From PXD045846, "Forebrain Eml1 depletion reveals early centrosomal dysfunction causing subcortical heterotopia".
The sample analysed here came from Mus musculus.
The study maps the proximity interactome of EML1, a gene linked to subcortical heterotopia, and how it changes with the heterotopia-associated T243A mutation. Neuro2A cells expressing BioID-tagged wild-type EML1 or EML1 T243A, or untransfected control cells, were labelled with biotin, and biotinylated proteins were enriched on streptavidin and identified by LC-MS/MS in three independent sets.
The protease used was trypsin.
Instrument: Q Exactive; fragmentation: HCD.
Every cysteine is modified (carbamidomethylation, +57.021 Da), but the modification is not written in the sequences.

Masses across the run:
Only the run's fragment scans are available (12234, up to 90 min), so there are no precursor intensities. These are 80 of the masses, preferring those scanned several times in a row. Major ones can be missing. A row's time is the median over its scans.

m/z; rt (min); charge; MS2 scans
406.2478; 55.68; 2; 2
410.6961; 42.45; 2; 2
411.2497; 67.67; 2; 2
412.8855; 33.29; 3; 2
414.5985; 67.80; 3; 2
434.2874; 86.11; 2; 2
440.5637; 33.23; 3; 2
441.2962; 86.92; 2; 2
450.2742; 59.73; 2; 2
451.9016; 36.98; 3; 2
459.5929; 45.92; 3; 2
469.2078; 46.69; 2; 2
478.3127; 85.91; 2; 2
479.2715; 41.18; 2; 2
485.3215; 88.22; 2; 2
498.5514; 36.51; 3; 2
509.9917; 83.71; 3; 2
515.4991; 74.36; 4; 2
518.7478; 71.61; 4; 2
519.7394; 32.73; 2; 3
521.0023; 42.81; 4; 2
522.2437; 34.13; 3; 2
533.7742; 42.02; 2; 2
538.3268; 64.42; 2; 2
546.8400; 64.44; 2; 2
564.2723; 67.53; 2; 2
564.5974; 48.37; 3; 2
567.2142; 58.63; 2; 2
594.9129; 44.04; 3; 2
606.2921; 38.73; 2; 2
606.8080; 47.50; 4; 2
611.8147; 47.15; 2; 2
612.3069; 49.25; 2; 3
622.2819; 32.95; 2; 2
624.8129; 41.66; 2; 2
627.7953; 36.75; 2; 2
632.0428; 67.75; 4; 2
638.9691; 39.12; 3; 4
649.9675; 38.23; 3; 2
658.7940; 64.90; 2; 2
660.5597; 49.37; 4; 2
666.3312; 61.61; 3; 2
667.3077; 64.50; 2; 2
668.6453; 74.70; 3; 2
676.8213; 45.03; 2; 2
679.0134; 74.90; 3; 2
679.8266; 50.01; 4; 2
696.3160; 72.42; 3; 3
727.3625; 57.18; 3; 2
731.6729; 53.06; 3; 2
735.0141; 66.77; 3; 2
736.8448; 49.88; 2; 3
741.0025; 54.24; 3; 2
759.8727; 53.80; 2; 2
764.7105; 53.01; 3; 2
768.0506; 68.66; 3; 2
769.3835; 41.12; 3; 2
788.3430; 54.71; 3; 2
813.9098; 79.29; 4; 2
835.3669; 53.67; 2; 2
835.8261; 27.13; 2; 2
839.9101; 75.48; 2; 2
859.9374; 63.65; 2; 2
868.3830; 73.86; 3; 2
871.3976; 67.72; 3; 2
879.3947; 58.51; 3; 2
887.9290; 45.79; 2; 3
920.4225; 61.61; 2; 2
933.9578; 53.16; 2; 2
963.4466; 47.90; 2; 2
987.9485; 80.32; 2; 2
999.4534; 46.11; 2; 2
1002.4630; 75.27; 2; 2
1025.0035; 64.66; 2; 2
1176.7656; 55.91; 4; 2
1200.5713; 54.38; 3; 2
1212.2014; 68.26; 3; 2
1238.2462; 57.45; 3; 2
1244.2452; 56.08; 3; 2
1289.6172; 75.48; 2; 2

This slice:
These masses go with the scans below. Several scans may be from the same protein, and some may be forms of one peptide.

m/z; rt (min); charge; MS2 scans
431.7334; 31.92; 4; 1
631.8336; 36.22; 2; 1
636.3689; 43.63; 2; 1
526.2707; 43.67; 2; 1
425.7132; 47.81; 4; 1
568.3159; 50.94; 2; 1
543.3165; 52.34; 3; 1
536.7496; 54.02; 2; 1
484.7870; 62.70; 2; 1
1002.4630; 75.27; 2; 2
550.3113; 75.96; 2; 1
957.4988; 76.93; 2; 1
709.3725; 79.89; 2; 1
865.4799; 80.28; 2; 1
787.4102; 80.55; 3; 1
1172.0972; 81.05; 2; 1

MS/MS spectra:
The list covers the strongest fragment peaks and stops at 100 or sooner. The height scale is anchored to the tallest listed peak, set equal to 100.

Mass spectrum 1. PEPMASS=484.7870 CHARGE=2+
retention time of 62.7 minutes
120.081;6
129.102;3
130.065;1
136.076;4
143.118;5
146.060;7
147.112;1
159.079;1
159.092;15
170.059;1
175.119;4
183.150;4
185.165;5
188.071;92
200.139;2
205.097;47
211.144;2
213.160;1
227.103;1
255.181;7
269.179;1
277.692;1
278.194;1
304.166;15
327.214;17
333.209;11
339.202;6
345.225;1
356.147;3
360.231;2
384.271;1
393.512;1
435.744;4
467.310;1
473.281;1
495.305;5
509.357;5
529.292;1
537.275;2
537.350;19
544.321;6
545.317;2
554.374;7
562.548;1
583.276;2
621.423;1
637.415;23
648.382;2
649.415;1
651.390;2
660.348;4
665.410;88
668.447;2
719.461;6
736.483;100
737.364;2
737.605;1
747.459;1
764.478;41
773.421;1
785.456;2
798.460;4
Proposed sequence: GIRPLQVW
Match probability: 0.99
Marked peaks: 143.12 is a2, 159.09 is Imm-W, 183.15 is int(PL-CO), 205.10 is y1, 211.14 is int(PL), 269.18 is b5^2+, 304.17 is y2, 327.21 is b3, 333.21 is b6^2+, 339.20 is int(PLQ), 495.31 is int(RPLQ), 509.36 is a5, 537.35 is b5, 637.42 is a6, 648.38 is b6-NH3, 665.41 is b6, 736.48 is a7, 747.46 is b7-NH3, 764.48 is b7, 798.46 is y6

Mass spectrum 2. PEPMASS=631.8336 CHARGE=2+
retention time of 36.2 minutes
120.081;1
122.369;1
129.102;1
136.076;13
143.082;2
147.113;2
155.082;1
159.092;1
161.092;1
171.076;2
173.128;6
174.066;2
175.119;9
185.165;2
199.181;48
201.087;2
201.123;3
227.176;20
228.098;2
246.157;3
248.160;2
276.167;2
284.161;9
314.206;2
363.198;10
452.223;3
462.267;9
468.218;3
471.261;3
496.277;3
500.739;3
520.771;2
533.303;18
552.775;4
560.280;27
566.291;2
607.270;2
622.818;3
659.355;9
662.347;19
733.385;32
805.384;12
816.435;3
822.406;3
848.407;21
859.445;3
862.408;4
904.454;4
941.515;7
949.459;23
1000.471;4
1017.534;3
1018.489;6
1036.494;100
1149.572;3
Proposed sequence: LLSTDAEAVSTR
Match probability: 0.99
Marked peaks: 173.13 is int(LS-CO), 175.12 is y1, 199.18 is a2, 201.09 is int(AE), 201.12 is int(LS), 227.18 is b2, 276.17 is y2, 314.21 is b3, 363.20 is y3, 462.27 is y4, 533.30 is y5, 566.29 is y11-H2O^2+, 622.82 is parent-H2O^2+, 662.35 is y6, 733.39 is y7, 848.41 is y8, 949.46 is y9, 1018.49 is y10-H2O, 1036.49 is y10, 1149.57 is y11

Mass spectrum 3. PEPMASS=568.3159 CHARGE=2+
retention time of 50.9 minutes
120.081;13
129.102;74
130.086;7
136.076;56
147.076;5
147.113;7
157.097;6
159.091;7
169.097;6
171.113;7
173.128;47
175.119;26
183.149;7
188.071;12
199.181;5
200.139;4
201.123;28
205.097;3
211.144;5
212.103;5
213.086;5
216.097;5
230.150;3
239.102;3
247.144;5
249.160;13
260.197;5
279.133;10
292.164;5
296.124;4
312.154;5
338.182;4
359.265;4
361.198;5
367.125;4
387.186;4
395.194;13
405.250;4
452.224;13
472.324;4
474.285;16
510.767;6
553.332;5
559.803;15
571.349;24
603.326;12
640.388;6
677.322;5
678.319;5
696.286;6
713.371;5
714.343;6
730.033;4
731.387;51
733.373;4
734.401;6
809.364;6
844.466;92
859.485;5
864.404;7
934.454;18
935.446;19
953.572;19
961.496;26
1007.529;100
Proposed sequence: KYIQELWR
Match probability: 0.99
Marked peaks: 136.08 is Imm-Y, 159.09 is Imm-W, 175.12 is y1, 292.16 is b2, 361.20 is y2, 405.25 is b3, 474.29 is y3, 559.80 is parent-NH3^2+, 603.33 is y4, 713.37 is y5-H2O, 731.39 is y5, 844.47 is y6, 1007.53 is y7

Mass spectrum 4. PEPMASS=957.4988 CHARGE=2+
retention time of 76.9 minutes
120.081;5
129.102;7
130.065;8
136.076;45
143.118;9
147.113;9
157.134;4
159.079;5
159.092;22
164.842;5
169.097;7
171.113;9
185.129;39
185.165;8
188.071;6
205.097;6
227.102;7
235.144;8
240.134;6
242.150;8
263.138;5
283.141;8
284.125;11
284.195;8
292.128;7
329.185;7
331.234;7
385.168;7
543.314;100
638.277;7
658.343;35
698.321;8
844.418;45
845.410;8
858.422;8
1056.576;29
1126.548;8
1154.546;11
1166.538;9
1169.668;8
Proposed sequence: IAVGSDSDLVIWDPDALK
Match probability: 0.99
Marked peaks: 129.10 is y1-H2O, 143.12 is int(AV-CO), 147.11 is y1, 157.13 is a2, 159.09 is Imm-W, 171.11 is int(AV), 185.13 is b2, 284.13 is int(PDA), 284.20 is b3, 331.23 is y3, 543.31 is y5, 658.34 is y6, 844.42 is y7, 858.42 is b9, 1056.58 is y9, 1169.67 is y10

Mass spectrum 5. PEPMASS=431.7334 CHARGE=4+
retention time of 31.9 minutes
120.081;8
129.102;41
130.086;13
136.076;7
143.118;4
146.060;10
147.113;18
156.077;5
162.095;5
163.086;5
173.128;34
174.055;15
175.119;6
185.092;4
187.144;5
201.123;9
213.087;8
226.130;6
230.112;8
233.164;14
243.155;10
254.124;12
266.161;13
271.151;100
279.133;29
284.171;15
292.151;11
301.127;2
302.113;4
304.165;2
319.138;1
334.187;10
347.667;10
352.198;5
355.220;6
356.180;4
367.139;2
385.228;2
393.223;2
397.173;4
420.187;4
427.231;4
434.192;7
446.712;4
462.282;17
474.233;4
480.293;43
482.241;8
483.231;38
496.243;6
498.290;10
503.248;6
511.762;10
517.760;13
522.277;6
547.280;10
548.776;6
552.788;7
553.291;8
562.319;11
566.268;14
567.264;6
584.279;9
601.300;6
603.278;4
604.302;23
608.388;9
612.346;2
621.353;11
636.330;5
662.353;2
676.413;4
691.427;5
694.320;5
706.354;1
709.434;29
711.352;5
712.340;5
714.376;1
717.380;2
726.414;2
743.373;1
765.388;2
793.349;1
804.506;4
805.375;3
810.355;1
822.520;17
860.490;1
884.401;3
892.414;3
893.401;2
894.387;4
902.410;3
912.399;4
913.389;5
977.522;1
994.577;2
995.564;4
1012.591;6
Proposed sequence: RNPDTQW(+3.99)ITKPVHK
Match probability: 0.90
Marked peaks: 129.10 is y1-H2O, 130.09 is y1-NH3, 147.11 is y1, 185.09 is int(PD-CO), 213.09 is int(PD), 230.11 is int(TQ), 243.16 is a2, 254.12 is b2-NH3, 266.16 is y2-H2O, 271.15 is b2, 284.17 is y2, 304.17 is int(W(+3.99)I), 319.14 is int(QW(+3.99)), 334.19 is int(PVH), 347.67 is b6-H2O^2+, 355.22 is y6^2+, 420.19 is int(TQW(+3.99)), 427.23 is parent-H2O^4+, 462.28 is y4-H2O, 480.29 is y4, 483.23 is b4, 498.29 is y8-NH3^2+, 562.32 is y9-NH3^2+, 566.27 is b5-H2O, 584.28 is b5, 608.39 is y5, 612.35 is y10-H2O^2+, 621.35 is y10^2+, 691.43 is y6-H2O, 694.32 is b6-H2O, 709.43 is y6, 712.34 is b6, 804.51 is y7-H2O, 822.52 is y7, 884.40 is b7-H2O, 902.41 is b7, 994.58 is y8-H2O, 995.56 is y8-NH3, 1012.59 is y8

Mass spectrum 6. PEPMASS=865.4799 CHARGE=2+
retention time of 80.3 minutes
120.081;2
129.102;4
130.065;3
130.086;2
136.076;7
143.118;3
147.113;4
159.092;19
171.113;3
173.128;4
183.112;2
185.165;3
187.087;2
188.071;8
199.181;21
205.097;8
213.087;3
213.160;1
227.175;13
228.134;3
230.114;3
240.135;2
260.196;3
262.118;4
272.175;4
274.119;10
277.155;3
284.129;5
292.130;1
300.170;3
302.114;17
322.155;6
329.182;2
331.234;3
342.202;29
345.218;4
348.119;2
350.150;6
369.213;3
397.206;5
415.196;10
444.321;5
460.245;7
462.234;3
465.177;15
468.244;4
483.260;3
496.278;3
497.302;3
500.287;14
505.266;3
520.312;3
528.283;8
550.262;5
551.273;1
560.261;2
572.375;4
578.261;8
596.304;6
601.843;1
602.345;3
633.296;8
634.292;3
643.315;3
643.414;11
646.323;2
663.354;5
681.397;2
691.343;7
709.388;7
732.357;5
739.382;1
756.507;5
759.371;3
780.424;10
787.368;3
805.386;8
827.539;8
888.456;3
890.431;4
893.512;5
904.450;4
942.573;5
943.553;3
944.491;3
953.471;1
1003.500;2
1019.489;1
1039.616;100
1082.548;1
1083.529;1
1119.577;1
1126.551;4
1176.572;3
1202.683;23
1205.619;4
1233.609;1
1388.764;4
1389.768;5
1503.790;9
Proposed sequence: IIDWYPDAIAQLALK
Match probability: 0.99
Marked peaks: 129.10 is y1-H2O, 130.09 is y1-NH3, 136.08 is Imm-Y, 147.11 is y1, 159.09 is Imm-W, 199.18 is a2, 213.09 is int(PD), 227.18 is b2, 260.20 is y2, 274.12 is int(DW-CO), 302.11 is int(DW), 322.16 is int(WY-CO), 331.23 is y3, 342.20 is b3, 350.15 is int(WY), 397.21 is int(PDAI), 415.20 is int(IDW), 444.32 is y4, 465.18 is int(DWY), 468.24 is int(PDAIA), 500.29 is a4, 520.31 is y10^2+, 528.28 is b4, 572.38 is y5, 578.26 is int(IDWY), 596.30 is int(PDAIAQ), 601.84 is y11^2+, 643.41 is y6, 663.35 is a5, 691.34 is b5, 756.51 is y7, 827.54 is y8, 942.57 is y9, 1039.62 is y10, 1202.68 is y11, 1388.76 is y12, 1389.77 is y12 isotope, 1503.79 is y13

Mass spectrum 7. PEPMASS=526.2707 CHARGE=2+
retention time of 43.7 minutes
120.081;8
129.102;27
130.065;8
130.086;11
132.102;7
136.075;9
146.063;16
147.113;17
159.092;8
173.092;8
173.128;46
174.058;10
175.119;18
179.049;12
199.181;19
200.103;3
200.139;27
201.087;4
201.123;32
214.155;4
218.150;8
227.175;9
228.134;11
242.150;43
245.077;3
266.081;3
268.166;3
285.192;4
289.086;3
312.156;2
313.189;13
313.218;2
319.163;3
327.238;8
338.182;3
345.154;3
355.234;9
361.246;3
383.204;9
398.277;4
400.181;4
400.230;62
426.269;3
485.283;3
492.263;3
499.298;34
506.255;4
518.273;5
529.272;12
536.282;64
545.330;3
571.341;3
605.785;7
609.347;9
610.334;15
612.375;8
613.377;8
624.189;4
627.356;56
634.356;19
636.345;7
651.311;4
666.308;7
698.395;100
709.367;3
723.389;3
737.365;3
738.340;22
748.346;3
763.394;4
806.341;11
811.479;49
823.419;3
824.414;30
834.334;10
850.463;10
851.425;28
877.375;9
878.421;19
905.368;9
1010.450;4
Proposed sequence: SLLSDPTYR
Match probability: 0.80
Marked peaks: 136.08 is Imm-Y, 173.13 is a2, 175.12 is y1, 201.12 is b2, 338.18 is y2, 518.27 is y4-H2O, 536.28 is y4, 651.31 is y5, 738.34 is y6, 851.43 is y7

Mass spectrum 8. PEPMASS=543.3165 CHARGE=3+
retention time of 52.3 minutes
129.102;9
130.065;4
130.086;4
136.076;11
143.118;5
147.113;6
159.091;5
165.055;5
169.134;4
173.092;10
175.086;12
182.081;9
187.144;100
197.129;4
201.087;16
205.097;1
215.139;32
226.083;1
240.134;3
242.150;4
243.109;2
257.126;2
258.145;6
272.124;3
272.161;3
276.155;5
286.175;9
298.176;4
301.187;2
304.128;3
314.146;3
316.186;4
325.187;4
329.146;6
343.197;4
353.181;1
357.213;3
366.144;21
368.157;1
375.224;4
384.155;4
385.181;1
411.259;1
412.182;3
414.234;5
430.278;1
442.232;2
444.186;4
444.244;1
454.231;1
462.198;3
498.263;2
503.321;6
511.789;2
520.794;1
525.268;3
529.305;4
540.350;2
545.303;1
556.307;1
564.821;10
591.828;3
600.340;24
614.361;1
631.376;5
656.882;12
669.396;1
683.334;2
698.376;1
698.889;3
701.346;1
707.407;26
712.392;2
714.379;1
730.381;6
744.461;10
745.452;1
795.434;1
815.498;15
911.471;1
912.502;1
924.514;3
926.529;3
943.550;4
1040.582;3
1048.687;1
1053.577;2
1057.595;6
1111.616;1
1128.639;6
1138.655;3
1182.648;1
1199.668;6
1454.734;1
Proposed sequence: TLTLAANQALQKVEK
Match probability: 0.99
Marked peaks: 129.10 is y1-H2O, 130.09 is y1-NH3, 147.11 is y1, 187.14 is a2, 197.13 is b2-H2O, 215.14 is b2, 242.15 is int(LQ), 243.11 is int(NQ), 257.13 is int(AAN), 258.15 is y2-H2O, 276.16 is y2, 286.18 is int(TLA), 298.18 is b3-H2O, 314.15 is int(ANQ), 316.19 is b3, 357.21 is y3-H2O, 375.22 is y3, 385.18 is int(AANQ), 411.26 is b4-H2O, 503.32 is y4, 520.79 is y9-NH3^2+, 529.31 is y9^2+, 556.31 is y10-NH3^2+, 564.82 is y10^2+, 591.83 is y11-NH3^2+, 600.34 is y11^2+, 631.38 is y5, 656.88 is y12^2+, 698.89 is y13-NH3^2+, 707.41 is y13^2+, 744.46 is y6, 795.43 is b8-H2O, 815.50 is y7, 926.53 is y8-NH3, 943.55 is y8, 1040.58 is y9-NH3, 1057.60 is y9, 1111.62 is y10-NH3, 1128.64 is y10, 1182.65 is y11-NH3, 1199.67 is y11

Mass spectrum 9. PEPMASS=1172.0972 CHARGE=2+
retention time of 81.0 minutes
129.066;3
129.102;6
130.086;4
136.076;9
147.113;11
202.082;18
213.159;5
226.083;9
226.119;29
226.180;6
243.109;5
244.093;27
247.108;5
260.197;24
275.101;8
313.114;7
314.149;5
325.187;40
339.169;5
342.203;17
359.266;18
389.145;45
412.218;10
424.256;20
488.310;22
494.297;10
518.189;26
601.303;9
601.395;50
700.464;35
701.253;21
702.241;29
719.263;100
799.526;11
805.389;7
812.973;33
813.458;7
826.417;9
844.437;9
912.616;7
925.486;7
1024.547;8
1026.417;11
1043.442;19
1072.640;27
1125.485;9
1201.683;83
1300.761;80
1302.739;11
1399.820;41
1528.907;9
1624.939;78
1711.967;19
Proposed sequence: (-17.03)-QYNENSPQVVECLVVLEVLK
Match probability: 0.99
Marked peaks: 129.10 is y1-H2O, 130.09 is y1-NH3, 136.08 is Imm-Y, 147.11 is y1, 202.08 is int(NS), 213.16 is int(LV), 226.08 is int(NE-H2O), 226.12 is int(PQ), 244.09 is int(NE), 247.11 is a2, 260.20 is y2, 275.10 is b2, 325.19 is int(PQV), 342.20 is int(VLE), 359.27 is y3, 389.15 is b3, 412.22 is int(SPQV), 424.26 is int(PQVV), 488.31 is y4, 518.19 is b4, 601.40 is y5, 700.46 is y6, 701.25 is b6-H2O, 702.24 is b6-NH3, 719.26 is b6, 799.53 is y7, 812.97 is y14^2+, 912.62 is y8, 1026.42 is b9-NH3, 1043.44 is b9, 1072.64 is y9, 1125.49 is b10-NH3, 1201.68 is y10, 1300.76 is y11, 1399.82 is y12, 1624.94 is y14, 1711.97 is y15

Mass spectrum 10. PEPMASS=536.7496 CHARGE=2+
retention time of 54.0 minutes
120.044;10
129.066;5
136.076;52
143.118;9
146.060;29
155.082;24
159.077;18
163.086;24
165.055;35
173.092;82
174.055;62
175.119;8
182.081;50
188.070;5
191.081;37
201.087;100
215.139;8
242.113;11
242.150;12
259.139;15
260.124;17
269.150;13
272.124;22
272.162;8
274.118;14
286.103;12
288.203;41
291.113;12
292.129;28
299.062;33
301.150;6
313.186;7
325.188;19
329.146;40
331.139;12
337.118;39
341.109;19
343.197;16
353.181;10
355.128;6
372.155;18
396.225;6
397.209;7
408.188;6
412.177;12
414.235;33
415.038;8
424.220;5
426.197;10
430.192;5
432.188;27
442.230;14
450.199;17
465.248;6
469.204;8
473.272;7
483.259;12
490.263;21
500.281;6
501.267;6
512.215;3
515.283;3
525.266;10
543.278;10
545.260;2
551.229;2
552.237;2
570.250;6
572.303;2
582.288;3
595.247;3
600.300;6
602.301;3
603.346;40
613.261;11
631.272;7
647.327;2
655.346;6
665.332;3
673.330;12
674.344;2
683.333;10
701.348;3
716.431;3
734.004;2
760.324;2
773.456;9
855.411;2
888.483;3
Proposed sequence: no peptide assigned

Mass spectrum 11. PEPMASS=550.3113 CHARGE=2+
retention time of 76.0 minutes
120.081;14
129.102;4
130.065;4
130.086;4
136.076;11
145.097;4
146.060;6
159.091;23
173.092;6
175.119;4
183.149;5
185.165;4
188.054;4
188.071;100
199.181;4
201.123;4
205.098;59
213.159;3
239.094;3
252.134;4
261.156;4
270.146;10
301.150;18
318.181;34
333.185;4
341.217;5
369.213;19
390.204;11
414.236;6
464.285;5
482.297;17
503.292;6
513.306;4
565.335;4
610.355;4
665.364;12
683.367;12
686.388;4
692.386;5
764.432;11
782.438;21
Proposed sequence: TAQLPTAVLW
Match probability: 0.99
Marked peaks: 145.10 is a2, 159.09 is Imm-W, 173.09 is b2, 185.17 is int(VL-CO), 205.10 is y1, 213.16 is int(VL), 252.13 is int(PTA-H2O), 270.15 is int(PTA), 301.15 is b3, 318.18 is y2, 369.21 is int(PTAV), 414.24 is b4, 482.30 is int(PTAVL), 665.36 is b7-H2O, 683.37 is b7, 686.39 is y6, 764.43 is b8-H2O, 782.44 is b8

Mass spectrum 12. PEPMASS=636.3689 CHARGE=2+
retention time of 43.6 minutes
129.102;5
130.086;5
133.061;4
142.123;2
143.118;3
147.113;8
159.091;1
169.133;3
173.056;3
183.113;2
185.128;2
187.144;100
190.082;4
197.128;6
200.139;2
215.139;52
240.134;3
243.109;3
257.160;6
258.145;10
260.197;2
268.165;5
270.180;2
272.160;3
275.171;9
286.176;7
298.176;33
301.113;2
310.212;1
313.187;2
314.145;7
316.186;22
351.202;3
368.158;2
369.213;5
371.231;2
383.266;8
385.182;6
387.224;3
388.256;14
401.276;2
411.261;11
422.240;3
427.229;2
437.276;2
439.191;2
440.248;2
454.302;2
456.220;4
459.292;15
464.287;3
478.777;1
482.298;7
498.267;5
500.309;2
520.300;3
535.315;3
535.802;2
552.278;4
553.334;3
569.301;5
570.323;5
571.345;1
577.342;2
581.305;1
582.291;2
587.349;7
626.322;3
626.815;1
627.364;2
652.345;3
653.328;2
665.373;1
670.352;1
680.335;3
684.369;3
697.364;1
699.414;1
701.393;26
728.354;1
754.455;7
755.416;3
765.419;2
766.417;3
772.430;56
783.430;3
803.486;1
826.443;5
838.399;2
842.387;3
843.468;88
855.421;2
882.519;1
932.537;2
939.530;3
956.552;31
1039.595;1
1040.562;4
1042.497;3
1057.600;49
Compared with scan 8, the neutral mass is about 356.20 Da lighter. The peaks in common include that scan's b2, b3 and y1. Moved by the same mass: that scan's y5 to 275.17 (y2 here), y6 to 388.26 (y3 here), y7 to 459.29 (y4 here), y8 to 587.35 (y5 here), y9 to 701.39 (y6 here).
Proposed sequence: TLTLAANQALQK
Match probability: 0.99
Marked peaks: 129.10 is y1-H2O, 130.09 is y1-NH3, 147.11 is y1, 185.13 is int(LA), 187.14 is a2, 197.13 is b2-H2O, 215.14 is b2, 243.11 is int(NQ), 257.16 is y2-H2O, 258.15 is y2-NH3, 268.17 is int(TLA-H2O), 275.17 is y2, 286.18 is int(TLA), 298.18 is b3-H2O, 313.19 is int(QAL), 314.15 is int(ANQ), 316.19 is b3, 351.20 is y6^2+, 371.23 is y3-NH3, 385.18 is int(AANQ), 388.26 is y3, 411.26 is b4-H2O, 422.24 is y8^2+, 427.23 is int(NQAL), 459.29 is y4, 478.78 is y9^2+, 482.30 is b5-H2O, 500.31 is b5, 520.30 is y10-H2O^2+, 553.33 is b6-H2O, 570.32 is y5-NH3, 571.35 is b6, 587.35 is y5, 627.36 is parent-H2O^2+, 684.37 is y6-NH3, 701.39 is y6, 772.43 is y7, 826.44 is y8-NH3, 843.47 is y8, 939.53 is y9-NH3, 956.55 is y9, 1039.60 is y10-H2O, 1057.60 is y10

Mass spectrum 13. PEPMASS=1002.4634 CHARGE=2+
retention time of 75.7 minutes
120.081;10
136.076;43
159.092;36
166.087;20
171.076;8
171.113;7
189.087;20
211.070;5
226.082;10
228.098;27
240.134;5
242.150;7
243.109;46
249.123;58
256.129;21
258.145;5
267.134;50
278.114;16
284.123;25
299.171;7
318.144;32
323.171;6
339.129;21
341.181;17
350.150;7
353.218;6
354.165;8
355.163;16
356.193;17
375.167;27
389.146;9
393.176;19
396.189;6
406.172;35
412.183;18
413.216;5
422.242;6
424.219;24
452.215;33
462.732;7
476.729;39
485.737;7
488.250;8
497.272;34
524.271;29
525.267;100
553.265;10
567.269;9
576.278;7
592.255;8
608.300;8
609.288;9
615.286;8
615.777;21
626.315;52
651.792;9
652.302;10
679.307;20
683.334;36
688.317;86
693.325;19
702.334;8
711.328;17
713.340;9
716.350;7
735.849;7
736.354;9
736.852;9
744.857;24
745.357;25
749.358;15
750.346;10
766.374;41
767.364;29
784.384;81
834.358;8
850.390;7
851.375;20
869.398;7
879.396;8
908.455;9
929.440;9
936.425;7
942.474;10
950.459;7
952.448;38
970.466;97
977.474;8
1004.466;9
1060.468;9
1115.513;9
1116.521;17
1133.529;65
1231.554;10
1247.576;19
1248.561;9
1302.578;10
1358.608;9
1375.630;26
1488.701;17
Proposed sequence: no reliable match

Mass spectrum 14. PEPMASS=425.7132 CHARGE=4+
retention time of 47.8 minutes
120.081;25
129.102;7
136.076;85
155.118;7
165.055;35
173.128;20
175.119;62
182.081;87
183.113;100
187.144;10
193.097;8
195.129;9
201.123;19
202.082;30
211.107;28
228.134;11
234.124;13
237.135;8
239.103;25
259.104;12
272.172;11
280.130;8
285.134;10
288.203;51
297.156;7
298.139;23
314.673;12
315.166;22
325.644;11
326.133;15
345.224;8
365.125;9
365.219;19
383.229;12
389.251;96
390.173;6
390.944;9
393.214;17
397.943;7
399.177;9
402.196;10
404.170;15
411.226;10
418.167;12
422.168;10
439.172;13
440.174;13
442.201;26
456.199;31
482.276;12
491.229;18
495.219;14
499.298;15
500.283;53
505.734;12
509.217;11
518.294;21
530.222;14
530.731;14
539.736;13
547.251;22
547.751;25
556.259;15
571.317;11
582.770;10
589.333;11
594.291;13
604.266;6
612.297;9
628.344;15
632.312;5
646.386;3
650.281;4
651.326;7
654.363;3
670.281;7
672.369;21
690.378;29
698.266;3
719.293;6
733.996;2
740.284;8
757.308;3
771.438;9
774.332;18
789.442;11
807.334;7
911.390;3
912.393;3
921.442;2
Proposed sequence: NFHNNFHVTAETLR
Match probability: 0.99
Marked peaks: 120.08 is Imm-F, 175.12 is y1, 195.13 is y3^2+, 234.12 is a2, 288.20 is y2, 389.25 is y3, 399.18 is b3, 456.20 is b7^2+, 500.28 is y4-H2O, 505.73 is b8^2+, 518.29 is y4, 547.25 is b9-H2O^2+, 547.75 is b9-H2O^2+ isotope, 556.26 is b9^2+, 571.32 is y5-H2O, 582.77 is b10-H2O^2+, 589.33 is y5, 672.37 is y6-H2O, 690.38 is y6, 757.31 is b6-NH3, 771.44 is y7-H2O, 774.33 is b6, 789.44 is y7, 911.39 is b7, 912.39 is b7 isotope

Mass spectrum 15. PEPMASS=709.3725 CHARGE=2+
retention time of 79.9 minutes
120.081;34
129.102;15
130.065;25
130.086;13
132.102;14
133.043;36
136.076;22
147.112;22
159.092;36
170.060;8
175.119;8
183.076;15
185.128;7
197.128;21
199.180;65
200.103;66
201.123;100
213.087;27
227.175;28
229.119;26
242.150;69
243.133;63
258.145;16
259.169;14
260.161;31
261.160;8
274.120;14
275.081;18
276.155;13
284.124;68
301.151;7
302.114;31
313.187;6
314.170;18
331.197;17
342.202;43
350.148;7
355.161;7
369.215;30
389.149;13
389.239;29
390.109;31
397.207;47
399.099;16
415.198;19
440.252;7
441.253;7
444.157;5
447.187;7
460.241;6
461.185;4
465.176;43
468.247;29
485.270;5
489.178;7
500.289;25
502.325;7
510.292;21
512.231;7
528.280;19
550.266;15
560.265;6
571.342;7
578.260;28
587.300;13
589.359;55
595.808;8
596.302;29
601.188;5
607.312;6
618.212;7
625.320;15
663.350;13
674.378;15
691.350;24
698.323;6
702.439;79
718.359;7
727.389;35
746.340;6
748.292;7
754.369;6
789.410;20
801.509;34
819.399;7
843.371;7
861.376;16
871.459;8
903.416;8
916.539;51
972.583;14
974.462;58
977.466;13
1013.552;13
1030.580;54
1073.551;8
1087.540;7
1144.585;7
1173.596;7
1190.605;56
Against scan 6, the neutral mass is about 312.21 Da lighter. Recurring here: scan 6's b2, b3, b4 and b5. Shifted by that mass: scan 6's y4 to 132.10 (y1 here), y5 to 260.16 (y2 here), y6 to 331.20 (y3 here), y10 to 727.39 (y7 here).
Proposed sequence: IIDWYPDAIAQL
Match probability: 0.99
Marked peaks: 132.10 is y1, 136.08 is Imm-Y, 159.09 is Imm-W, 199.18 is a2, 227.18 is b2, 242.15 is y2-H2O, 243.13 is y2-NH3, 260.16 is y2, 284.12 is int(PDA), 313.19 is y3-H2O, 314.17 is y3-NH3, 331.20 is y3, 342.20 is b3, 397.21 is int(PDAI), 415.20 is int(IDW), 447.19 is int(YPDA), 465.18 is int(DWY), 468.25 is int(PDAIA), 500.29 is a4, 528.28 is b4, 578.26 is int(IDWY), 596.30 is int(PDAIAQ), 663.35 is a5, 691.35 is b5, 727.39 is y7, 903.42 is b7, 974.46 is b8, 1087.54 is b9

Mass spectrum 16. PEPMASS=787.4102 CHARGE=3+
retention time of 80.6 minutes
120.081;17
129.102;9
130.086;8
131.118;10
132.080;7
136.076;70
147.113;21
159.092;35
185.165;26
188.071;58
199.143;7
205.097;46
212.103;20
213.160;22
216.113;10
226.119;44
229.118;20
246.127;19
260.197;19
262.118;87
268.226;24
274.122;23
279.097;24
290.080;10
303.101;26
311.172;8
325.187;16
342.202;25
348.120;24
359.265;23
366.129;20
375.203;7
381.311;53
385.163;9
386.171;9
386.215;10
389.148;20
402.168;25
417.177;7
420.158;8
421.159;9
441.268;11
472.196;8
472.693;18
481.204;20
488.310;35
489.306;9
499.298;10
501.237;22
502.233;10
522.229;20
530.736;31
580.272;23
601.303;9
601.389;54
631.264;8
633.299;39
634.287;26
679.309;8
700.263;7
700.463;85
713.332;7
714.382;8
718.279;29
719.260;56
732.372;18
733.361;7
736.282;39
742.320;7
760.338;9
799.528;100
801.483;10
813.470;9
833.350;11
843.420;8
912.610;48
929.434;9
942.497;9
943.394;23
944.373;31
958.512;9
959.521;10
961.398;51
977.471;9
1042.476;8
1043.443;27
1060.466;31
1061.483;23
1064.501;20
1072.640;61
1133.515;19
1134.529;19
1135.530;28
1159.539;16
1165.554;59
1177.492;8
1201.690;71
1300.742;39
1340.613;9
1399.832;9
Compared with scan 9, the neutral mass is about 17.03 Da heavier. The peaks in common include scan 9's y5, y6, y7, y8, y9, y10, y11 and y12. Shifted by that mass: scan 9's b6 to 736.28, b9 to 1060.47.
Proposed sequence: QYNENSPQVVECLVVLEVLK
Match probability: 0.99
Marked peaks: 129.10 is y1-H2O, 130.09 is y1-NH3, 136.08 is Imm-Y, 147.11 is y1, 185.17 is int(LV-CO), 199.14 is int(VV), 213.16 is int(LV), 226.12 is int(PQ), 229.12 is int(VE), 260.20 is y2, 274.12 is b2-H2O, 290.08 is int(EC), 325.19 is int(PQV), 342.20 is int(VLE), 359.27 is y3, 389.15 is b3-NH3, 441.27 is int(VVLE), 488.31 is y4, 502.23 is int(VECL), 601.39 is y5, 700.46 is y6, 713.33 is int(PQVVEC), 718.28 is b6-H2O, 719.26 is b6-NH3, 736.28 is b6, 799.53 is y7, 833.35 is b7, 912.61 is y8, 943.39 is b8-H2O, 944.37 is b8-NH3, 961.40 is b8, 1042.48 is b9-H2O, 1043.44 is b9-NH3, 1060.47 is b9, 1072.64 is y9, 1159.54 is b10, 1201.69 is y10, 1300.74 is y11, 1399.83 is y12

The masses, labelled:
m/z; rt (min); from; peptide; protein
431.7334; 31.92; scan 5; RNPDTQW(+3.99)ITKPVHK; Rpl15
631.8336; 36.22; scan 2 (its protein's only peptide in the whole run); LLSTDAEAVSTR; Taf7 (rests on one peptide)
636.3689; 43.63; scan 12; TLTLAANQALQK; gag-pol
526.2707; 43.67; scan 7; SLLSDPTYR (uncertain); Stip1, if the peptide is right
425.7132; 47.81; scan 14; NFHNNFHVTAETLR; gag-pol
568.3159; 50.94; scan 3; KYIQELWR; Rpl15
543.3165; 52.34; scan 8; TLTLAANQALQKVEK; gag-pol
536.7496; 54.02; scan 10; not assigned; -
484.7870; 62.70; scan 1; GIRPLQVW; gag-pol
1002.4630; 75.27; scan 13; not assigned; -
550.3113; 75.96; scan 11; TAQLPTAVLW; gag-pol
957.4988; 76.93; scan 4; IAVGSDSDLVIWDPDALK; Dpysl3
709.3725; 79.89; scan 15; IIDWYPDAIAQL; gag-pol
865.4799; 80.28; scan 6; IIDWYPDAIAQLALK; gag-pol
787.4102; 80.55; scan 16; QYNENSPQVVECLVVLEVLK; gag-pol
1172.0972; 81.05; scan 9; (-17.03)-QYNENSPQVVECLVVLEVLK; gag-pol

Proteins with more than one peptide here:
- Scans 1, 6, 8, 9, 11, 12, 14, 15 and 16: 8 peptides of Putative gag-pol protein (gag-pol, Q1W5W7). These scans cover residues 474-488, 511-520, 537-551, 654-673, 767-780 and 815-822 of its 1067 residues.
- Scans 3 and 5: 2 peptides of Large ribosomal subunit protein eL15 (Rpl15, Q9CZM2). These scans cover residues 5-12 and 144-157 of its 204 residues.